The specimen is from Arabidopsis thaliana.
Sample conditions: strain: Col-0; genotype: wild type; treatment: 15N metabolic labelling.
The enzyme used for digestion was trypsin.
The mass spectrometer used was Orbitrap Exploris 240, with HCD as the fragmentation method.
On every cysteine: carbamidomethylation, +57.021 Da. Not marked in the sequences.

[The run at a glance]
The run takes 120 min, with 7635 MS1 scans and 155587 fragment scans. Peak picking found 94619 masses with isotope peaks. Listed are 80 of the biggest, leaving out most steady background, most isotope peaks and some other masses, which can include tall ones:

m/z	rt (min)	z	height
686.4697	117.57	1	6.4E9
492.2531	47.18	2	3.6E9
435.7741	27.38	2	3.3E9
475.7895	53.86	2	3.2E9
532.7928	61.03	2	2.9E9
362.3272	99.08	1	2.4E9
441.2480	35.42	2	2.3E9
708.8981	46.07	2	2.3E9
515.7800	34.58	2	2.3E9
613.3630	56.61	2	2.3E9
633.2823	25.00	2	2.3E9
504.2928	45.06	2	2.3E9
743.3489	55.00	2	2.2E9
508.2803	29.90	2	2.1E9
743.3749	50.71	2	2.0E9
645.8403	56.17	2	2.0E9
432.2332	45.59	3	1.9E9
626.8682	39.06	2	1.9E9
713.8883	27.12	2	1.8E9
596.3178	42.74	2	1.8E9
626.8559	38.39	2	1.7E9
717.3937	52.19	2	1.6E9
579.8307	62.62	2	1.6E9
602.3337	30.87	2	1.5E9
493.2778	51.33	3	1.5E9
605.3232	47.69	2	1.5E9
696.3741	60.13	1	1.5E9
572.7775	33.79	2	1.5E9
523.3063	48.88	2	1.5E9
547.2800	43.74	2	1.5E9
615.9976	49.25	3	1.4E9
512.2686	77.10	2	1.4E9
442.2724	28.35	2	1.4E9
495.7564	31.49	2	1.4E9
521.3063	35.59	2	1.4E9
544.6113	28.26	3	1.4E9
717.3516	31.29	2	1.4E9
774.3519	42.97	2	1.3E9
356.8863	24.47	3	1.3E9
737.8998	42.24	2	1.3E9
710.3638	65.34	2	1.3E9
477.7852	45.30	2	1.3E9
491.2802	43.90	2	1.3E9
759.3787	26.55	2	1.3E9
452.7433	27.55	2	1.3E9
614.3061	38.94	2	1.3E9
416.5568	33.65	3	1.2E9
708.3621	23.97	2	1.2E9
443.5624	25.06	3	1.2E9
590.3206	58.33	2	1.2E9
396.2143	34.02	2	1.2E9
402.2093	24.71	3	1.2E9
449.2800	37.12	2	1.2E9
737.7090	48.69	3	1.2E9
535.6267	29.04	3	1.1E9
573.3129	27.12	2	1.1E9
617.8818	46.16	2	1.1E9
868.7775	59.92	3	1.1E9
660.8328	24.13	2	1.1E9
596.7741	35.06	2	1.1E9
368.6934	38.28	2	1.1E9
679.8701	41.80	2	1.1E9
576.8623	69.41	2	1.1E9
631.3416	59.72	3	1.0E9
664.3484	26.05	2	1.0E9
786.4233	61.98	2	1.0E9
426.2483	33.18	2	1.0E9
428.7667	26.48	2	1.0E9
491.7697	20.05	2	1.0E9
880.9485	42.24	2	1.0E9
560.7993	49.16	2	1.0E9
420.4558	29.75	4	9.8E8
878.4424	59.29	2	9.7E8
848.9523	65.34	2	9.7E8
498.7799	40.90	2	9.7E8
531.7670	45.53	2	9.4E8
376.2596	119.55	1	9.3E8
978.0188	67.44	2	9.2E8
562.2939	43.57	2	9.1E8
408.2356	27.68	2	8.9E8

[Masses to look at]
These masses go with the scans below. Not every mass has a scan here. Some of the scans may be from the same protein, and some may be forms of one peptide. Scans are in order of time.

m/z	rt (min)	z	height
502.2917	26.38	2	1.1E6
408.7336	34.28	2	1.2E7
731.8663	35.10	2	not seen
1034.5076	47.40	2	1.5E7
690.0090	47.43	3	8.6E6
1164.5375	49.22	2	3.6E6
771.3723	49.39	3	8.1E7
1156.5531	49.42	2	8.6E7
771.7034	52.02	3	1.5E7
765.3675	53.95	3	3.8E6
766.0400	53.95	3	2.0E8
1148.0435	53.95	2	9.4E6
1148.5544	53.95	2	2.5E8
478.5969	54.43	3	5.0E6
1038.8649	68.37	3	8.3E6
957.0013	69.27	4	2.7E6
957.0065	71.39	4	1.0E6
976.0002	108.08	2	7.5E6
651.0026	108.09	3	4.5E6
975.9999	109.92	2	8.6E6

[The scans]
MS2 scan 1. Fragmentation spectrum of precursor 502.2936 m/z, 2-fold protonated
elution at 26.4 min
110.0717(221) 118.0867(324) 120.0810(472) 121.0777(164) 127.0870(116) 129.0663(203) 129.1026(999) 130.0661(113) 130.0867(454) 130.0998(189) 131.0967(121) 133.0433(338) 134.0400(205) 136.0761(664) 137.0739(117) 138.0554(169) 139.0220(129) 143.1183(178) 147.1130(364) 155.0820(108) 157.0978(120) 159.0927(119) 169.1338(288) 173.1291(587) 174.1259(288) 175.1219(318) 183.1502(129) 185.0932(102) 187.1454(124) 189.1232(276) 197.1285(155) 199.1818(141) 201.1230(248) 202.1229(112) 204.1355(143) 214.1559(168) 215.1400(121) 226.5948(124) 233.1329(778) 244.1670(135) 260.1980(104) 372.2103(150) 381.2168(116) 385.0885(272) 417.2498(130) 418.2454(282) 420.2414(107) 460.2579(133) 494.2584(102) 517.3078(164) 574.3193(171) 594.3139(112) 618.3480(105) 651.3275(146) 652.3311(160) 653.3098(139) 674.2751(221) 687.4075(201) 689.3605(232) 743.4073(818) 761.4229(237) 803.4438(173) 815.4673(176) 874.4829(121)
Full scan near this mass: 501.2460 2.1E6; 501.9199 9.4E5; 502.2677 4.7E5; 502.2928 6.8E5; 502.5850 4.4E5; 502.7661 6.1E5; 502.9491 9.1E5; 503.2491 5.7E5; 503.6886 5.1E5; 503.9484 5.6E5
Likeliest peptide: KGSITSIQAV [85%] or another sequence or form [15%]
From: ATP synthase subunit beta, chloroplastic (atpB, P19366)
Fragment ions:
mz,ion
118.0867,y1
189.1232,y2
687.4075,b7
815.4673,b8
574.3193,b6
517.3078,y5
618.3480,y6

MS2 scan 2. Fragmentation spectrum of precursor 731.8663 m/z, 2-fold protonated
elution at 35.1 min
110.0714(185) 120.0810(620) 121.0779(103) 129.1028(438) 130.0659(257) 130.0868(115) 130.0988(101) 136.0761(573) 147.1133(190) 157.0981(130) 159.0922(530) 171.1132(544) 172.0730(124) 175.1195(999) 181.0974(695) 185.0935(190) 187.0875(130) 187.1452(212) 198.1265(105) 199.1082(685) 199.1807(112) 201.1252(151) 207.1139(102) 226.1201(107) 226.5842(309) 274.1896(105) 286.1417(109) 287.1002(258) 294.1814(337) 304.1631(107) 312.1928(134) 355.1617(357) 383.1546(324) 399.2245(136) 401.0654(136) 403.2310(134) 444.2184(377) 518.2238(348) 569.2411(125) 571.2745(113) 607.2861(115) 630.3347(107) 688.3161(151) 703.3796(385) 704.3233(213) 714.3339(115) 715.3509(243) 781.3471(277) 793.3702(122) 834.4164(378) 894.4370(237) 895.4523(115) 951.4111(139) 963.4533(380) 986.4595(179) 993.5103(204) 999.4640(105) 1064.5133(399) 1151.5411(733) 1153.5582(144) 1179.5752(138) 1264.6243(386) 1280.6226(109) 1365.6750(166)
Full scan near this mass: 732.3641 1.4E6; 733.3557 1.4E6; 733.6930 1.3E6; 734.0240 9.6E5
Likeliest peptide: PTLSTEMGTLQER [99%]
From: ATP synthase subunit beta, chloroplastic (atpB, P19366)
Fragment ions:
mz,ion
175.1195,y1
1151.5411,y10
181.0974,b2-H2O
199.1082,b2
171.1132,a2
1064.5133,y9
1264.6243,y11
703.3796,y6
963.4533,y8
834.4164,y7
294.1814,b3-H2O
1365.6750,y12
399.2245,b4
312.1928,b3
304.1631,y2

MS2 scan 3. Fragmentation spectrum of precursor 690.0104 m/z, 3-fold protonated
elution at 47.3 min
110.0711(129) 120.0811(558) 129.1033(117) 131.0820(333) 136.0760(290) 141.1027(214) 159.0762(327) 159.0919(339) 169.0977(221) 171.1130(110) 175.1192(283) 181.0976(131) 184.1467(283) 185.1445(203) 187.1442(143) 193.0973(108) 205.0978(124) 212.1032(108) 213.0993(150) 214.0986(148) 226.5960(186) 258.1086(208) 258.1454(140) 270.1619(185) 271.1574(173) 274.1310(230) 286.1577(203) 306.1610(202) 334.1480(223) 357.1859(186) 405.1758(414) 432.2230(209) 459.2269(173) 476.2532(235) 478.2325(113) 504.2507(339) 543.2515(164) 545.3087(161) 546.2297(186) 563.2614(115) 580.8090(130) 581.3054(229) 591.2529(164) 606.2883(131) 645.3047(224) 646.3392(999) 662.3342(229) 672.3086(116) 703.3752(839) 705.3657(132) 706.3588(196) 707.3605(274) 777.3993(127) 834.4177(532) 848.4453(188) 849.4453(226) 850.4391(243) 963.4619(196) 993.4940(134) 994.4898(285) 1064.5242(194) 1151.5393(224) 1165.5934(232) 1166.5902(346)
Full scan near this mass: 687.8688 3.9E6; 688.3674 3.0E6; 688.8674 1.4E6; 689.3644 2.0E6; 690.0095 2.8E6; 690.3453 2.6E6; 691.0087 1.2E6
Against scan 2, the neutral mass is about 605.29 Da heavier. Recurring here: that scan's y1, y6, y7, y8, y9 and y10.
Likeliest peptide: SAVGYQPTLSTEMGTLQER [99%]
From: ATP synthase subunit beta, chloroplastic (atpB, P19366)
Fragment ions:
mz,ion
703.3752,y6
834.4177,y7
131.0820,a2
159.0762,b2
136.0760,immonium Y
175.1192,y1
1151.5393,y10
432.2230,y3
963.4619,y8
1064.5242,y9
545.3087,y4
258.1454,b3
606.2883,b6
478.2325,b5

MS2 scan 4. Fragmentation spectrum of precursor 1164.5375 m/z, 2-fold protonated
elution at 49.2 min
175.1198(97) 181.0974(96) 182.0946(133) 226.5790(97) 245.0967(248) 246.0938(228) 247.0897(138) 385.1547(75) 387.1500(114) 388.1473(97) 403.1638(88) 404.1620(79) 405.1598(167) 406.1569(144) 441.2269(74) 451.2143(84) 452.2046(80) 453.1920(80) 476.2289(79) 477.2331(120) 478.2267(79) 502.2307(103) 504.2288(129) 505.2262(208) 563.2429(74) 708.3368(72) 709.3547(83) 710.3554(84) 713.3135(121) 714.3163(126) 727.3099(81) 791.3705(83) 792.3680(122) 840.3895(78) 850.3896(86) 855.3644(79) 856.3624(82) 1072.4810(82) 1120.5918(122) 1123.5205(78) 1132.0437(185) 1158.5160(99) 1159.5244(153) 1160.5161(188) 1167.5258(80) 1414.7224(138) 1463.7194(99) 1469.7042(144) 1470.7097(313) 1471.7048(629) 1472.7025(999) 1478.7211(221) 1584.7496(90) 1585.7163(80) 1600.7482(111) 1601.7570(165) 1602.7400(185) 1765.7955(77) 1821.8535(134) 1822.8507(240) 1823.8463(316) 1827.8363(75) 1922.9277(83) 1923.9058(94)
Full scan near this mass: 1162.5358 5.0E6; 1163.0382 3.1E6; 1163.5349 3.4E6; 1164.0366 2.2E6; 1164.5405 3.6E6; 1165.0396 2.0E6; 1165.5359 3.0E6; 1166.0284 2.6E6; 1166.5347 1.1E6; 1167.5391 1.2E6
Likeliest peptide: M(+15.99)PSAVGYQPTLSTEM(+15.99)GTLQER [35%] or another sequence or form [65%]
From: ATP synthase subunit beta, chloroplastic (atpB, P19366), if the peptide is right
Fragment ions:
mz,ion
245.0967,b2
1478.7211,y13
1414.7224,y13-CH4SO
502.2307,b5
175.1198,y1
181.0974,b2-CH4SO
403.1638,b4
850.3896,b8
1167.5258,y10
1765.7955,b17-H2O
385.1547,b4-H2O

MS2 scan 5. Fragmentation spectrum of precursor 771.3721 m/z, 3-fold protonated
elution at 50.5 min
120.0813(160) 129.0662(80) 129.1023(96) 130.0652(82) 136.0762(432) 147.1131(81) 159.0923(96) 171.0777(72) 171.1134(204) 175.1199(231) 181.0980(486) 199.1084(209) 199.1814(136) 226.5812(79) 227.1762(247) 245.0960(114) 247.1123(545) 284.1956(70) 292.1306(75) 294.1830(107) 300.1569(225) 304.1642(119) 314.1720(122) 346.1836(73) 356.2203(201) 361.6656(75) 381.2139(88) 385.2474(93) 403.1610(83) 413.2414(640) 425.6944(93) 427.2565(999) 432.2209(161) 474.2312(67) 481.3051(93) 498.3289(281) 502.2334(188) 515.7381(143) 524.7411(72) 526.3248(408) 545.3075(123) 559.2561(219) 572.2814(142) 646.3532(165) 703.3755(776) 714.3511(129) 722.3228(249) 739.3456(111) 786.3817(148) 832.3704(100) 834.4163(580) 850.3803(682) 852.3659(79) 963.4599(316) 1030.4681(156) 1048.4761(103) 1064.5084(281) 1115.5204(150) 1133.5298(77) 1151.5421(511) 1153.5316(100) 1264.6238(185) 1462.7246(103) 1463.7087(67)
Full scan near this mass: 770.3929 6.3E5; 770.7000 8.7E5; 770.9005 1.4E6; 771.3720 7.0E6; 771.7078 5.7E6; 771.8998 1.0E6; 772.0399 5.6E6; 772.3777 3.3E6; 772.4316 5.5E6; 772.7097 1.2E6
Against scan 3, the neutral mass is about 244.09 Da heavier. Recurring here: scan 3's y1, y3, y4, y6, y7, y8, y9 and y10. Shifted by that mass: scan 3's b3 to 502.2334 (b5 here), b5 to 722.3228 (b7 here), b6 to 850.3803 (b8 here).
Likeliest peptide: M(+15.99)PSAVGYQPTLSTEMGTLQER [98%]
From: ATP synthase subunit beta, chloroplastic (atpB, P19366)
Fragment ions:
mz,ion
703.3755,y6
850.3803,b8
834.4163,y7
1151.5421,y10
181.0980,b2-CH4SO
136.0762,immonium Y
963.4599,y8
1064.5084,y9
722.3228,b7
175.1199,y1
559.2561,b6
199.1084,int(PT)
171.1134,int(AV)
502.2334,b5
1264.6238,y11
646.3532,y5
432.2209,y3
1030.4681,b10-H2O
786.3817,b8-CH4SO
545.3075,y4
304.1642,y2
245.0960,b2
1462.7246,y13
1048.4761,b10
832.3704,b8-H2O
1133.5298,y10-H2O
292.1306,int(YQ)

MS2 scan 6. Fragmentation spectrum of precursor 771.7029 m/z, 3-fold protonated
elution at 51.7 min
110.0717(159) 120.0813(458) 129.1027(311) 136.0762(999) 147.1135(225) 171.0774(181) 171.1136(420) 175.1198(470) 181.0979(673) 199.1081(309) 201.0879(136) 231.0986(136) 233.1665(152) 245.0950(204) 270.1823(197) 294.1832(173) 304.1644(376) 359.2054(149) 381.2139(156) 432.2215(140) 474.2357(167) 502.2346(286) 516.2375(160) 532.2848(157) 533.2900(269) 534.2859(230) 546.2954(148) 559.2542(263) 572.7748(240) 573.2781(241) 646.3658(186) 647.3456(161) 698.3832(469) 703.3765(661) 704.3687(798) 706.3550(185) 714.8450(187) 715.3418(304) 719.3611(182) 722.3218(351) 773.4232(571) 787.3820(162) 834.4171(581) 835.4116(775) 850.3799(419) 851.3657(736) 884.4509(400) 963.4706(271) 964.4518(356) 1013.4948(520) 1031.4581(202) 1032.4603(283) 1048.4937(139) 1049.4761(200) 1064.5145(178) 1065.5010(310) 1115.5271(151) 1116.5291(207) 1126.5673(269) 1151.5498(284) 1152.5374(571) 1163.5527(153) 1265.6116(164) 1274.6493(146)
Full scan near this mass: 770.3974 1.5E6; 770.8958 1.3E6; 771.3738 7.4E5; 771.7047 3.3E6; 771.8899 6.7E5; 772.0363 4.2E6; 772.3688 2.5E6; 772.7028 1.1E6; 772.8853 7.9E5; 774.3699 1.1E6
Compared with scan 5, this peptide measures about 0.99 Da heavier. Shared peaks include scan 5's b2, b5, b6, b7, b8, b10, y1 and y2. Shifted by that mass: that scan's y4 to 546.2954, y5 to 647.3456, y6 to 704.3687, y7 to 835.4116, y8 to 964.4518.
Likeliest peptide: M(+15.99)PSAVGYQPTLSTEMGTLQ(+0.98)ER [85%] or another sequence or form [15%]
From: ATP synthase subunit beta, chloroplastic (atpB, P19366)
Fragment ions:
mz,ion
136.0762,immonium Y
704.3687,y6
835.4116,y7
181.0979,b2-CH4SO
1152.5374,y10
175.1198,y1
850.3799,b8
304.1644,y2
964.4518,y8
722.3218,b7
1065.5010,y9
502.2346,b5
559.2542,b6
245.0950,b2
1031.4581,b10-NH3
1265.6116,y11
787.3820,y14-H2O(2+)
647.3456,y5
546.2954,y4
1048.4937,b10

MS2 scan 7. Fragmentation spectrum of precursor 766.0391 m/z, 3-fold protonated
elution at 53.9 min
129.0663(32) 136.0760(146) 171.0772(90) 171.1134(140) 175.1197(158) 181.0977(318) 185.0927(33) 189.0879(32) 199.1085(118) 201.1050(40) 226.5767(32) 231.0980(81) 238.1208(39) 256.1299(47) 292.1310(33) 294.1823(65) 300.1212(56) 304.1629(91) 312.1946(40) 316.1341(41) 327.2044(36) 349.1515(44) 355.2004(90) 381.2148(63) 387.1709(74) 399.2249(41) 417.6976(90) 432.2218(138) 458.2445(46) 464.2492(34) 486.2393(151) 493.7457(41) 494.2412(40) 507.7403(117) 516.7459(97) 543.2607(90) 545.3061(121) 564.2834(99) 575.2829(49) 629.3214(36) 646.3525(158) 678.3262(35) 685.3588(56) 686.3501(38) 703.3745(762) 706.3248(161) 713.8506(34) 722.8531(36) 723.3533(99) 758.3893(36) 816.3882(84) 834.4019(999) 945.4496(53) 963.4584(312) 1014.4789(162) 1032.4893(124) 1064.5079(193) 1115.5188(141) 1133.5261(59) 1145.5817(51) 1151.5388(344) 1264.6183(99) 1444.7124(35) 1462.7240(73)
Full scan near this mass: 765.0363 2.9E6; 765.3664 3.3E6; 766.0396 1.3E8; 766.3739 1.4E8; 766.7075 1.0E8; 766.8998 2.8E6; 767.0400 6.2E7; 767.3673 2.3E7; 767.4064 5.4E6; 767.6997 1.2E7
Relative to scan 5, the neutral mass is about 16.00 Da lighter. The peaks in common include that scan's y4, y5, y6, y8, y9, y10, y11 and y13. Shifted by that mass: scan 5's b5 to 486.2393, b6 to 543.2607, b7 to 706.3248, b10 to 1032.4893.
Likeliest peptide: MPSAVGYQPTLSTEMGTLQER [99%]
From: ATP synthase subunit beta, chloroplastic (atpB, P19366)
Fragment ions:
mz,ion
703.3745,y6
1151.5388,y10
181.0977,int(PT-H2O)
963.4584,y8
1064.5079,y9
1014.4789,b10-H2O
706.3248,b7
175.1197,y1
646.3525,y5
486.2393,b5
136.0760,immonium Y
171.1134,int(AV)
432.2218,y3
1032.4893,b10
545.3061,y4
199.1085,int(PT)
723.3533,y13-NH3(2+)
1264.6183,y11
304.1629,y2
171.0772,int(ST-H2O)
543.2607,b6
355.2004,int(PSAV)
231.0980,int(TE)
387.1709,b4
1462.7240,y13
294.1823,int(PTL-H2O)
1133.5261,y10-H2O
685.3588,y6-H2O
945.4496,y8-H2O
575.2829,int(PSAVGY)
256.1299,int(PSA)
458.2445,a5
349.1515,int(GYQ)
316.1341,b3
399.2249,int(PTLS)
201.1050,a2
312.1946,int(PTL)
238.1208,int(PSA-H2O)
686.3501,y6-NH3
629.3214,y5-NH3
678.3262,a7
1444.7124,y13-H2O
292.1310,int(YQ)
185.0927,int(PS)
189.0879,int(ST)

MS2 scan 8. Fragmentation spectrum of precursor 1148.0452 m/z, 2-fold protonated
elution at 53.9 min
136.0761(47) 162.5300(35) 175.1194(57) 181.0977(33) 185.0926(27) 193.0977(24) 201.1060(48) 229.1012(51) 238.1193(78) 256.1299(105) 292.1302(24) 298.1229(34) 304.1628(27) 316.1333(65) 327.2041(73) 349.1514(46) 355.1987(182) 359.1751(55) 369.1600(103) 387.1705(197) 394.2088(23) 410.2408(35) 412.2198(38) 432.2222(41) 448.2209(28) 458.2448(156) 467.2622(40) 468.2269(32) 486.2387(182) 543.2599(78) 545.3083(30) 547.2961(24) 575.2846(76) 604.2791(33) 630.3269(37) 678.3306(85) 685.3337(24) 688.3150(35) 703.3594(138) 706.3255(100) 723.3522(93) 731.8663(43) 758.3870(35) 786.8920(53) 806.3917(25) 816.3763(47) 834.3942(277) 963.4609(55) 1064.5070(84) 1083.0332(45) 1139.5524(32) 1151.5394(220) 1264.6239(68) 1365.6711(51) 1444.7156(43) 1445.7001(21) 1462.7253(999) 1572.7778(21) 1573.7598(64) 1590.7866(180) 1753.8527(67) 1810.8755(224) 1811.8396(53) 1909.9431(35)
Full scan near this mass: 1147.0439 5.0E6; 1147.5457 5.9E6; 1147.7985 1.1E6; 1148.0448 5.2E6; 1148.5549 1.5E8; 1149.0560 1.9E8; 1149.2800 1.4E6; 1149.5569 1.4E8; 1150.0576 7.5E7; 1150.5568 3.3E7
Likeliest peptide: unidentified

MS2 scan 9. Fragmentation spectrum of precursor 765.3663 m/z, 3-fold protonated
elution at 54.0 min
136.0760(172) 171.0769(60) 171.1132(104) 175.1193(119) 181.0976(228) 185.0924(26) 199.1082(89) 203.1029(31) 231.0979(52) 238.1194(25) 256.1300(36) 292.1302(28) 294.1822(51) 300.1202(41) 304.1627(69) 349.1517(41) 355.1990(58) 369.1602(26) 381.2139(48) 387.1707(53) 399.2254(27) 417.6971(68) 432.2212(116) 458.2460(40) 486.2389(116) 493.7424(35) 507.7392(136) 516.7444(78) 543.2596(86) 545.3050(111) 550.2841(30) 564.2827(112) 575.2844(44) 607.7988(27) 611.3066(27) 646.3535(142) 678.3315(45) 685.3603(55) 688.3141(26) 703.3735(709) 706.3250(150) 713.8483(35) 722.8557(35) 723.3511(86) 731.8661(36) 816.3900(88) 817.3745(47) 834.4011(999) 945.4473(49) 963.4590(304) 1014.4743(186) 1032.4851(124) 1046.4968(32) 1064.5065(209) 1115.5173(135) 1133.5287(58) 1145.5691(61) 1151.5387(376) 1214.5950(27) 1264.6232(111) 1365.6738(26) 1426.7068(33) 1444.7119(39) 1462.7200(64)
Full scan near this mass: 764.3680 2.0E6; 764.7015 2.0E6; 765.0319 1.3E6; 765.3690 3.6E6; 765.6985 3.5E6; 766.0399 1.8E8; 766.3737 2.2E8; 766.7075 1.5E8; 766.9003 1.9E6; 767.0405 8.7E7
Likeliest peptide: not identified

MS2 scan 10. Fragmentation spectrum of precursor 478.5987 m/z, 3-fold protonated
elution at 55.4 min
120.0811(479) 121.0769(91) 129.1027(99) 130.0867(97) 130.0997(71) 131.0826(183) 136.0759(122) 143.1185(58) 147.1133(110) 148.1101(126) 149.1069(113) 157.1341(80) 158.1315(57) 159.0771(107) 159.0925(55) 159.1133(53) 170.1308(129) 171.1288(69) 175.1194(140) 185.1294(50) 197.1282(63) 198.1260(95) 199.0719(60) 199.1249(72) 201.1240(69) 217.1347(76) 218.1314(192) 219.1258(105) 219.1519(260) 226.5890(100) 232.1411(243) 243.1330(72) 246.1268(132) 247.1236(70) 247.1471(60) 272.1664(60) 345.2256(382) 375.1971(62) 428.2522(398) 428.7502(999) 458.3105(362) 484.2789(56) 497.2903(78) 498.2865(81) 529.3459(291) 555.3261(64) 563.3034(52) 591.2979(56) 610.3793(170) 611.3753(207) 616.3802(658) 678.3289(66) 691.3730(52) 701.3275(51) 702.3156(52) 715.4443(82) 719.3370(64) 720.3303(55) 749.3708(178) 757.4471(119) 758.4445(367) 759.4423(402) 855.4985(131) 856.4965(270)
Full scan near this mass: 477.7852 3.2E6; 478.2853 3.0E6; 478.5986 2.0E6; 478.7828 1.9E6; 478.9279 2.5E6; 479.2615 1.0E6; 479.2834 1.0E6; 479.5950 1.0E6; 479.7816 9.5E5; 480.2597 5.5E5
Likeliest peptide: FVQAGSEVSALLGR [99%]
From: ATP synthase subunit beta, chloroplastic (atpB, P19366)
Fragment ions:
mz,ion
616.3802,y6
120.0811,immonium F
345.2256,y3
458.3105,y4
529.3459,y5
219.1519,a2
232.1411,y2
175.1194,y1
715.4443,y7
719.3370,b7
247.1471,b2
702.3156,b7-NH3
701.3275,b7-H2O

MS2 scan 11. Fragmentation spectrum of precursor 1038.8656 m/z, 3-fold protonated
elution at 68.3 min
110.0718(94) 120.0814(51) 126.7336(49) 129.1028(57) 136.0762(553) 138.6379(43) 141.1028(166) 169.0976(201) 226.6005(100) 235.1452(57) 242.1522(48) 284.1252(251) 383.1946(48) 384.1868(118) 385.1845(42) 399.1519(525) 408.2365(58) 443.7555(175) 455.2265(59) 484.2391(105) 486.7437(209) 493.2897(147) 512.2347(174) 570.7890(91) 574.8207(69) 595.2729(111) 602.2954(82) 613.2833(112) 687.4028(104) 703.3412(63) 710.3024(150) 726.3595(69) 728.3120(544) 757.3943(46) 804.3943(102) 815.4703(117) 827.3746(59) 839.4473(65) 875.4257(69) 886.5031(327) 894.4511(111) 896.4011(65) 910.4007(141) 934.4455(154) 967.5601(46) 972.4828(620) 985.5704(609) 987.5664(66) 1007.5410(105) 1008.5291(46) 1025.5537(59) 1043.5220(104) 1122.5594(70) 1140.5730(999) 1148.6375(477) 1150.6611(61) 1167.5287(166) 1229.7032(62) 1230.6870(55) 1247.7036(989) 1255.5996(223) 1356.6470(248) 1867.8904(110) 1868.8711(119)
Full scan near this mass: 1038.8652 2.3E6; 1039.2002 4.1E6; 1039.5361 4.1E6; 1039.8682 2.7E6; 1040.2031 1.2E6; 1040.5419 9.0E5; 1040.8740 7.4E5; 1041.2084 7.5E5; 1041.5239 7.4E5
Likeliest peptide: KGSITSIQAVYVPADDLTDPAPATTFAHLD [99%]
From: ATP synthase subunit beta, chloroplastic (atpB, P19366)
Fragment ions:
mz,ion
1140.5730,y11
1247.7036,b12
972.4828,y9
985.5704,b10
136.0762,immonium Y
399.1519,int(PADD)
1148.6375,b11
886.5031,b9
284.1252,int(PAD)
1356.6470,y13
1255.5996,y12
486.7437,y9(2+)
169.0976,b2-NH3
443.7555,b9(2+)
512.2347,int(PADDL)
934.4455,y18(2+)
493.2897,b10(2+)
384.1868,y3
815.4703,b8
613.2833,int(PADDLT)
1867.8904,y18
1043.5220,y10
687.4028,b7
804.3943,y7
110.0718,immonium H
570.7890,y11(2+)
602.2954,y5
1122.5594,y11-H2O
726.3595,y14-H2O(2+)
875.4257,y8
574.8207,b11(2+)
703.3412,y6
1229.7032,b12-H2O
455.2265,y4
408.2365,b8(2+)
235.1452,b5-H2O(2+)
1230.6870,b12-NH3
120.0814,immonium F
242.1522,int(IQ)
383.1946,int(VPAD)
757.3943,b15-NH3(2+)
967.5601,b10-H2O

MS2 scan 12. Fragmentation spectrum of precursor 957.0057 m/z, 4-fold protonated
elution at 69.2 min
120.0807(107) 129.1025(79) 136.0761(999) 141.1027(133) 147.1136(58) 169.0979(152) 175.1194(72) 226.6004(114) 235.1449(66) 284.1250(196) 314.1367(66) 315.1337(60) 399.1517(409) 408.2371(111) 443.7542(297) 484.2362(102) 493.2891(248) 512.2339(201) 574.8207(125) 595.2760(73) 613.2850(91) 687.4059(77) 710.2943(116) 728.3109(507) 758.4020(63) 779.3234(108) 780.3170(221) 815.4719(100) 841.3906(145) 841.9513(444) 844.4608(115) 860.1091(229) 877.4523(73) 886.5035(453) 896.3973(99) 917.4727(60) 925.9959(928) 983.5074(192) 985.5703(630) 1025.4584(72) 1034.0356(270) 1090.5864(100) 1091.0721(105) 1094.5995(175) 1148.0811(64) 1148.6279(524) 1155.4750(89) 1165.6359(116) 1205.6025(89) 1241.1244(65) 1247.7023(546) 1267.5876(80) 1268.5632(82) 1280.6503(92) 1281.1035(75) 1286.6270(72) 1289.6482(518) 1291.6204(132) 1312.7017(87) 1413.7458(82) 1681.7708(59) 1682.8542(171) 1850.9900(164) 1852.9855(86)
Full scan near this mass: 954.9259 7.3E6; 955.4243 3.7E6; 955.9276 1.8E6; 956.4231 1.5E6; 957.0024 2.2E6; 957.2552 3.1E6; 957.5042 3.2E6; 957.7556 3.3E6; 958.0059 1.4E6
Likeliest peptide: KGSITSIQAVYVPADDLTDPAPATTFAHLD(-18.01)ATTVLSR [45%] or KGSITSIQAVYVPADDLTDPAPATTFAHLDAT(-18.01)TVLSR [15%] or KGSITSIQAVYVPADDLTDPAPATTFAHLDATT(-18.01)VLSR [15%] or KGSITSIQAVYVPADDLTDPAPATTFAHLDATTVLS(-18.01)R [10%] or another sequence or form [15%]
These differ only in where the modification sits.
From: ATP synthase subunit beta, chloroplastic (atpB, P19366)
Fragment ions for the first candidate:
mz,ion
136.0761,immonium Y
925.9959,y18(2+)
985.5703,b10
1247.7023,b12
1148.6279,b11
1289.6482,y25(2+)
886.5035,b9
841.9513,y16(2+)
399.1517,int(PADD)
443.7542,b9(2+)
1034.0356,y20(2+)
493.2891,b10(2+)
860.1091,y25(3+)
512.2339,int(PADDL)
284.1250,int(PAD)
983.5074,y19(2+)
1094.5995,y10
1850.9900,y18
169.0979,b2-NH3
574.8207,b11(2+)
1165.6359,y11
844.4608,y8
408.2371,b8(2+)
120.0807,immonium F
815.4719,b8
1090.5864,y21(2+)
1280.6503,y25-H2O(2+)
613.2850,int(PADDLT)
1205.6025,y23(2+)
1312.7017,y12
1413.7458,y13
687.4059,b7
175.1194,y1
314.1367,int(TDP)
235.1449,b5-H2O(2+)
1241.1244,y24(2+)
1148.0811,y22(2+)
917.4727,y18-NH3(2+)

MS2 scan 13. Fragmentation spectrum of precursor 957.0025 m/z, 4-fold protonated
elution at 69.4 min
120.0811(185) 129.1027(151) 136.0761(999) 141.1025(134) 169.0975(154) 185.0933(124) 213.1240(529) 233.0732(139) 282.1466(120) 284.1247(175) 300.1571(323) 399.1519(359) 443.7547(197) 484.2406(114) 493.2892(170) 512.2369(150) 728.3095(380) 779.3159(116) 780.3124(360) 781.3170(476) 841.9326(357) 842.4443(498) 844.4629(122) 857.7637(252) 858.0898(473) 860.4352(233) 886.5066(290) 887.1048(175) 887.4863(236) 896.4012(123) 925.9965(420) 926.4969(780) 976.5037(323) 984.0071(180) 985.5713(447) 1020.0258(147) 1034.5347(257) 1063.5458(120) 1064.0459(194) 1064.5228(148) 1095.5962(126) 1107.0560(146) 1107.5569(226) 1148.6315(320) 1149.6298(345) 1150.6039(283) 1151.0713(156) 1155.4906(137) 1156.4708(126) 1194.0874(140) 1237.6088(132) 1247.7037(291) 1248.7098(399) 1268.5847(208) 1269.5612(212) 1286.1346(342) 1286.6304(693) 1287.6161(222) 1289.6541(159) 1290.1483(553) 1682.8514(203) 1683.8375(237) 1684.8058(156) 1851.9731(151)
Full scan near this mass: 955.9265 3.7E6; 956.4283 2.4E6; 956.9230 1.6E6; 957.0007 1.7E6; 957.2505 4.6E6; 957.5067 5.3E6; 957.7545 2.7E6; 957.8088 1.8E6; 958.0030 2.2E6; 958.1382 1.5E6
Likeliest peptide: KGSITSIQAVYVPADDLTDPAPATTFAHLD(-18.01)ATTVLSR [20%] or KGSITSIQAVYVPADDLTDPAPATTFAHLDAT(-18.01)TVLSR [5%] or KGSITSIQAVYVPADDLTDPAPATTFAHLDATT(-18.01)VLSR [5%] or another sequence or form [70%]
These differ only in where the modification sits.
From: ATP synthase subunit beta, chloroplastic (atpB, P19366), if the peptide is right
Fragment ions for the first candidate:
mz,ion
136.0761,immonium Y
926.4969,y18(2+) iso1
985.5713,b10
925.9965,y18(2+)
1248.7098,b12 iso1
399.1519,int(PADD)
1149.6298,b11 iso1
1148.6315,b11
1247.7037,b12
886.5066,b9
443.7547,b9(2+)
1064.0459,b21-NH3(2+) iso1
120.0811,immonium F
284.1247,int(PAD)
493.2892,b10(2+)
1289.6541,y25(2+)
169.0975,b2-NH3
512.2369,int(PADDL)
844.4629,y8
282.1466,int(LD(-18.01)A)
1063.5458,b21-NH3(2+)

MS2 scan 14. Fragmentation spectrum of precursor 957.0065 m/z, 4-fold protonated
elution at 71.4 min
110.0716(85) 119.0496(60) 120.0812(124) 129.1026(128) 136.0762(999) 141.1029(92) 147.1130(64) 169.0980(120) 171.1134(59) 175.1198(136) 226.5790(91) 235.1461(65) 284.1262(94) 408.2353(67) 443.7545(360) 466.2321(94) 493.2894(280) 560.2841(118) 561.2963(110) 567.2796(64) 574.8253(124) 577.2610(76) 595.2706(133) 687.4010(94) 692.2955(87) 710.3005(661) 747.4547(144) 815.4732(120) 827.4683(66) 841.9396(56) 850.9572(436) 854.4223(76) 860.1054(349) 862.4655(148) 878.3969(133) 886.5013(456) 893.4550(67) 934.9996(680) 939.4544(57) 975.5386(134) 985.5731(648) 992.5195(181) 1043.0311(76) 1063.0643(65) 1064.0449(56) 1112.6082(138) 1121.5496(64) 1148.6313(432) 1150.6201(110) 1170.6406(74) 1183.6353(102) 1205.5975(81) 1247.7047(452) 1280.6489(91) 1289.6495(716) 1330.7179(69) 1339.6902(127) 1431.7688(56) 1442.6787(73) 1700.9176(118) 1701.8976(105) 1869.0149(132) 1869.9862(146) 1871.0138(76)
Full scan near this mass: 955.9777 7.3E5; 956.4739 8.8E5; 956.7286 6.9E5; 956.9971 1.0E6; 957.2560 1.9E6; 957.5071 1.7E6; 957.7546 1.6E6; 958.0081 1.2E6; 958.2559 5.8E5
Likeliest peptide: KGSITSIQAVYVPAD(-18.01)DLTDPAPATTFAHLDATTVLSR [40%] or KGSITSIQAVYVPADD(-18.01)LTDPAPATTFAHLDATTVLSR [40%] or another sequence or form [20%]
These differ only in where the modification sits.
From: ATP synthase subunit beta, chloroplastic (atpB, P19366)
Fragment ions for the first candidate:
mz,ion
136.0762,immonium Y
1289.6495,y25(2+)
934.9996,y18(2+)
985.5731,b10
886.5013,b9
1247.7047,b12
850.9572,y16(2+)
1148.6313,b11
443.7545,b9(2+)
860.1054,y25(3+)
493.2894,b10(2+)
992.5195,y19(2+)
862.4655,y8
1112.6082,y10
175.1198,y1
975.5386,y9
595.2706,int(PAD(-18.01)DLT)
1869.0149,y18
120.0812,immonium F
574.8253,b11(2+)
169.0980,b2-NH3
815.4732,b8
1700.9176,y16
1183.6353,y11
687.4010,b7
284.1262,int(DPA)
1280.6489,y25-H2O(2+)
110.0716,immonium H
1205.5975,y23(2+)
1043.0311,y20(2+)
1330.7179,y12
408.2353,b8(2+)
1063.0643,b21(2+)
235.1461,b5-H2O(2+)
171.1134,int(AV)
841.9396,y16-H2O(2+)
1431.7688,y13

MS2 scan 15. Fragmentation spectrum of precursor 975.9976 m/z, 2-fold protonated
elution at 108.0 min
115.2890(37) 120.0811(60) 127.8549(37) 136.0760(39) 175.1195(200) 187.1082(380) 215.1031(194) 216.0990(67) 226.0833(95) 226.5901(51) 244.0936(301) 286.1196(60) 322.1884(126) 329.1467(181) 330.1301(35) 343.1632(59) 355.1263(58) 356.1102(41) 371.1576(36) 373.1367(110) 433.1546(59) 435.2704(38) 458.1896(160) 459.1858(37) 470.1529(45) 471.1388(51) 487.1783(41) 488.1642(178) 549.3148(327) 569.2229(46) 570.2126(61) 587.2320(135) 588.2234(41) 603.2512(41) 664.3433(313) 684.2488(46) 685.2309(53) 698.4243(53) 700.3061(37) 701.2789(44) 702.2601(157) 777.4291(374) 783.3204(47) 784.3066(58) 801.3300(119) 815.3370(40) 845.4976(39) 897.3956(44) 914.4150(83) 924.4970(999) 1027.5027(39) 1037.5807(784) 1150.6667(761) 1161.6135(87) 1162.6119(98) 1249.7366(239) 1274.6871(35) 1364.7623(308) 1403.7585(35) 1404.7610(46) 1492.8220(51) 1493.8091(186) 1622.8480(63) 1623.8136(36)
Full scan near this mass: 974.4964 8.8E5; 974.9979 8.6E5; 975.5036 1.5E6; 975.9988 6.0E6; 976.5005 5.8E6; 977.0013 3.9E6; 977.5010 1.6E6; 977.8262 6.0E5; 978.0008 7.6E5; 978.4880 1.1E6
Likeliest peptide: DVNEQ(+0.98)DVLLFIDNIFR [99%]
From: ATP synthase subunit beta, chloroplastic (atpB, P19366)
Fragment ions:
mz,ion
924.4970,y7
1037.5807,y8
1150.6667,y9
187.1082,a2
777.4291,y6
549.3148,y4
664.3433,y5
1364.7623,y11
244.0936,int(NE)
1249.7366,y10
175.1195,y1
215.1031,b2
1493.8091,y12
329.1467,b3
488.1642,int(NEQ(+0.98)D)
458.1896,b4
702.2601,b6
587.2320,b5
322.1884,y2
801.3300,b7
373.1367,int(NEQ(+0.98))
226.0833,int(NE-H2O)
914.4150,b8
216.0990,int(NE-CO)
1622.8480,y13
120.0811,immonium F
343.1632,int(VNE)
355.1263,int(NEQ(+0.98)-H2O)
784.3066,b7-NH3
685.2309,b6-NH3
783.3204,b7-H2O
569.2229,b5-H2O
684.2488,b6-H2O
1027.5027,b9
435.2704,y3

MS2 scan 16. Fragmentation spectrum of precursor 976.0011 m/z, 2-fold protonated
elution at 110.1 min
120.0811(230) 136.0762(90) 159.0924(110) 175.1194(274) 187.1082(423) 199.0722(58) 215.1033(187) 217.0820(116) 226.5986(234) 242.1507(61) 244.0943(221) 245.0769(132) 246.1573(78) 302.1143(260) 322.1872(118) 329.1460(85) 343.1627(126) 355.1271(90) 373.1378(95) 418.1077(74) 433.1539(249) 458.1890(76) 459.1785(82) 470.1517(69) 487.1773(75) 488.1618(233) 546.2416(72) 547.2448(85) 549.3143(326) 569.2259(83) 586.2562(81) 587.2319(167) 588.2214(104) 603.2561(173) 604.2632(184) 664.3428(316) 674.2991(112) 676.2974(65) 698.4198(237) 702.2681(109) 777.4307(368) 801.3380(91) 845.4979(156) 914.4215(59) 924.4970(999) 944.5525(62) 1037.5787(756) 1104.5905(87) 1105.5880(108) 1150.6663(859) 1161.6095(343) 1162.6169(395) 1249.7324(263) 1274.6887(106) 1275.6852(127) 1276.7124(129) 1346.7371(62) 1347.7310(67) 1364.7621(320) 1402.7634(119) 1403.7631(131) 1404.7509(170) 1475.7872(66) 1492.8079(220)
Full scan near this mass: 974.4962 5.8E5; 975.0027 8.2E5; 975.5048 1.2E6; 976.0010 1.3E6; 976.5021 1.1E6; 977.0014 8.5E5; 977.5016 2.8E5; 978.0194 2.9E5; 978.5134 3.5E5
The same precursor as scan 15, but 2 min later. The peaks in common include scan 15's y4, y5, y6, y7, y8, y9, y10 and y11.
Likeliest peptide: DVNEQ(+0.98)DVLLFIDNIFR [65%] or DVN(+0.98)EQDVLLFIDNIFR [20%] or another sequence or form [15%]
These differ only in where the modification sits.
From: ATP synthase subunit beta, chloroplastic (atpB, P19366)
Fragment ions for the first candidate:
mz,ion
924.4970,y7
1150.6663,y9
1037.5787,y8
187.1082,a2
777.4307,y6
549.3143,y4
1364.7621,y11
664.3428,y5
175.1194,y1
1249.7324,y10
488.1618,int(NEQ(+0.98)D)
120.0811,immonium F
244.0943,int(NE)
215.1033,b2
587.2319,b5
245.0769,int(Q(+0.98)D)
343.1627,int(VNE)
322.1872,y2
217.0820,int(Q(+0.98)D-CO)
373.1378,int(NEQ(+0.98))
355.1271,int(NEQ(+0.98)-H2O)
329.1460,b3
569.2259,b5-H2O
458.1890,b4
1347.7310,y11-NH3
1475.7872,y12-H2O

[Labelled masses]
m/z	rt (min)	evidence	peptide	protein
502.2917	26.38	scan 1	KGSITSIQAV	atpB
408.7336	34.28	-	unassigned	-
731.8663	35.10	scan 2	PTLSTEMGTLQER	atpB
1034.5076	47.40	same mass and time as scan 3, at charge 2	SAVGYQPTLSTEMGTLQER	atpB
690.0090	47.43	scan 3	SAVGYQPTLSTEMGTLQER	atpB
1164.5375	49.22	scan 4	M(+15.99)PSAVGYQPTLSTEM(+15.99)GTLQER (only a guess)	atpB, if the peptide is right
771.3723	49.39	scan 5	M(+15.99)PSAVGYQPTLSTEMGTLQER	atpB
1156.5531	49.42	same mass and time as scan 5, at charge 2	M(+15.99)PSAVGYQPTLSTEMGTLQER	atpB
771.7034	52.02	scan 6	M(+15.99)PSAVGYQPTLSTEMGTLQ(+0.98)ER	atpB
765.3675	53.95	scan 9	unassigned	-
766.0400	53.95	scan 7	MPSAVGYQPTLSTEMGTLQER	atpB
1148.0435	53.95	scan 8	unassigned	-
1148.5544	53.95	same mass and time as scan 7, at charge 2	MPSAVGYQPTLSTEMGTLQER	atpB
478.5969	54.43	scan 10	FVQAGSEVSALLGR	atpB
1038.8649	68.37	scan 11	KGSITSIQAVYVPADDLTDPAPATTFAHLD	atpB
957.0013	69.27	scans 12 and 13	KGSITSIQAVYVPADDLTDPAPATTFAHLD(-18.01)ATTVLSR (site uncertain)	atpB
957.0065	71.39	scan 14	KGSITSIQAVYVPAD(-18.01)DLTDPAPATTFAHLDATTVLSR (site uncertain)	atpB
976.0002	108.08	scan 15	DVNEQ(+0.98)DVLLFIDNIFR	atpB
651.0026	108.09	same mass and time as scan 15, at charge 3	DVNEQ(+0.98)DVLLFIDNIFR	atpB
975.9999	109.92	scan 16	DVNEQ(+0.98)DVLLFIDNIFR (site uncertain)	atpB

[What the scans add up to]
- Scans 1, 2, 3, 5, 6, 7, 10, 11, 12, 14, 15 and 16: 8 peptides of ATP synthase subunit beta, chloroplastic (atpB, P19366). These scans cover residues 262-312 and 318-354 of its 498 residues. Scans 4 and 13 may belong here too.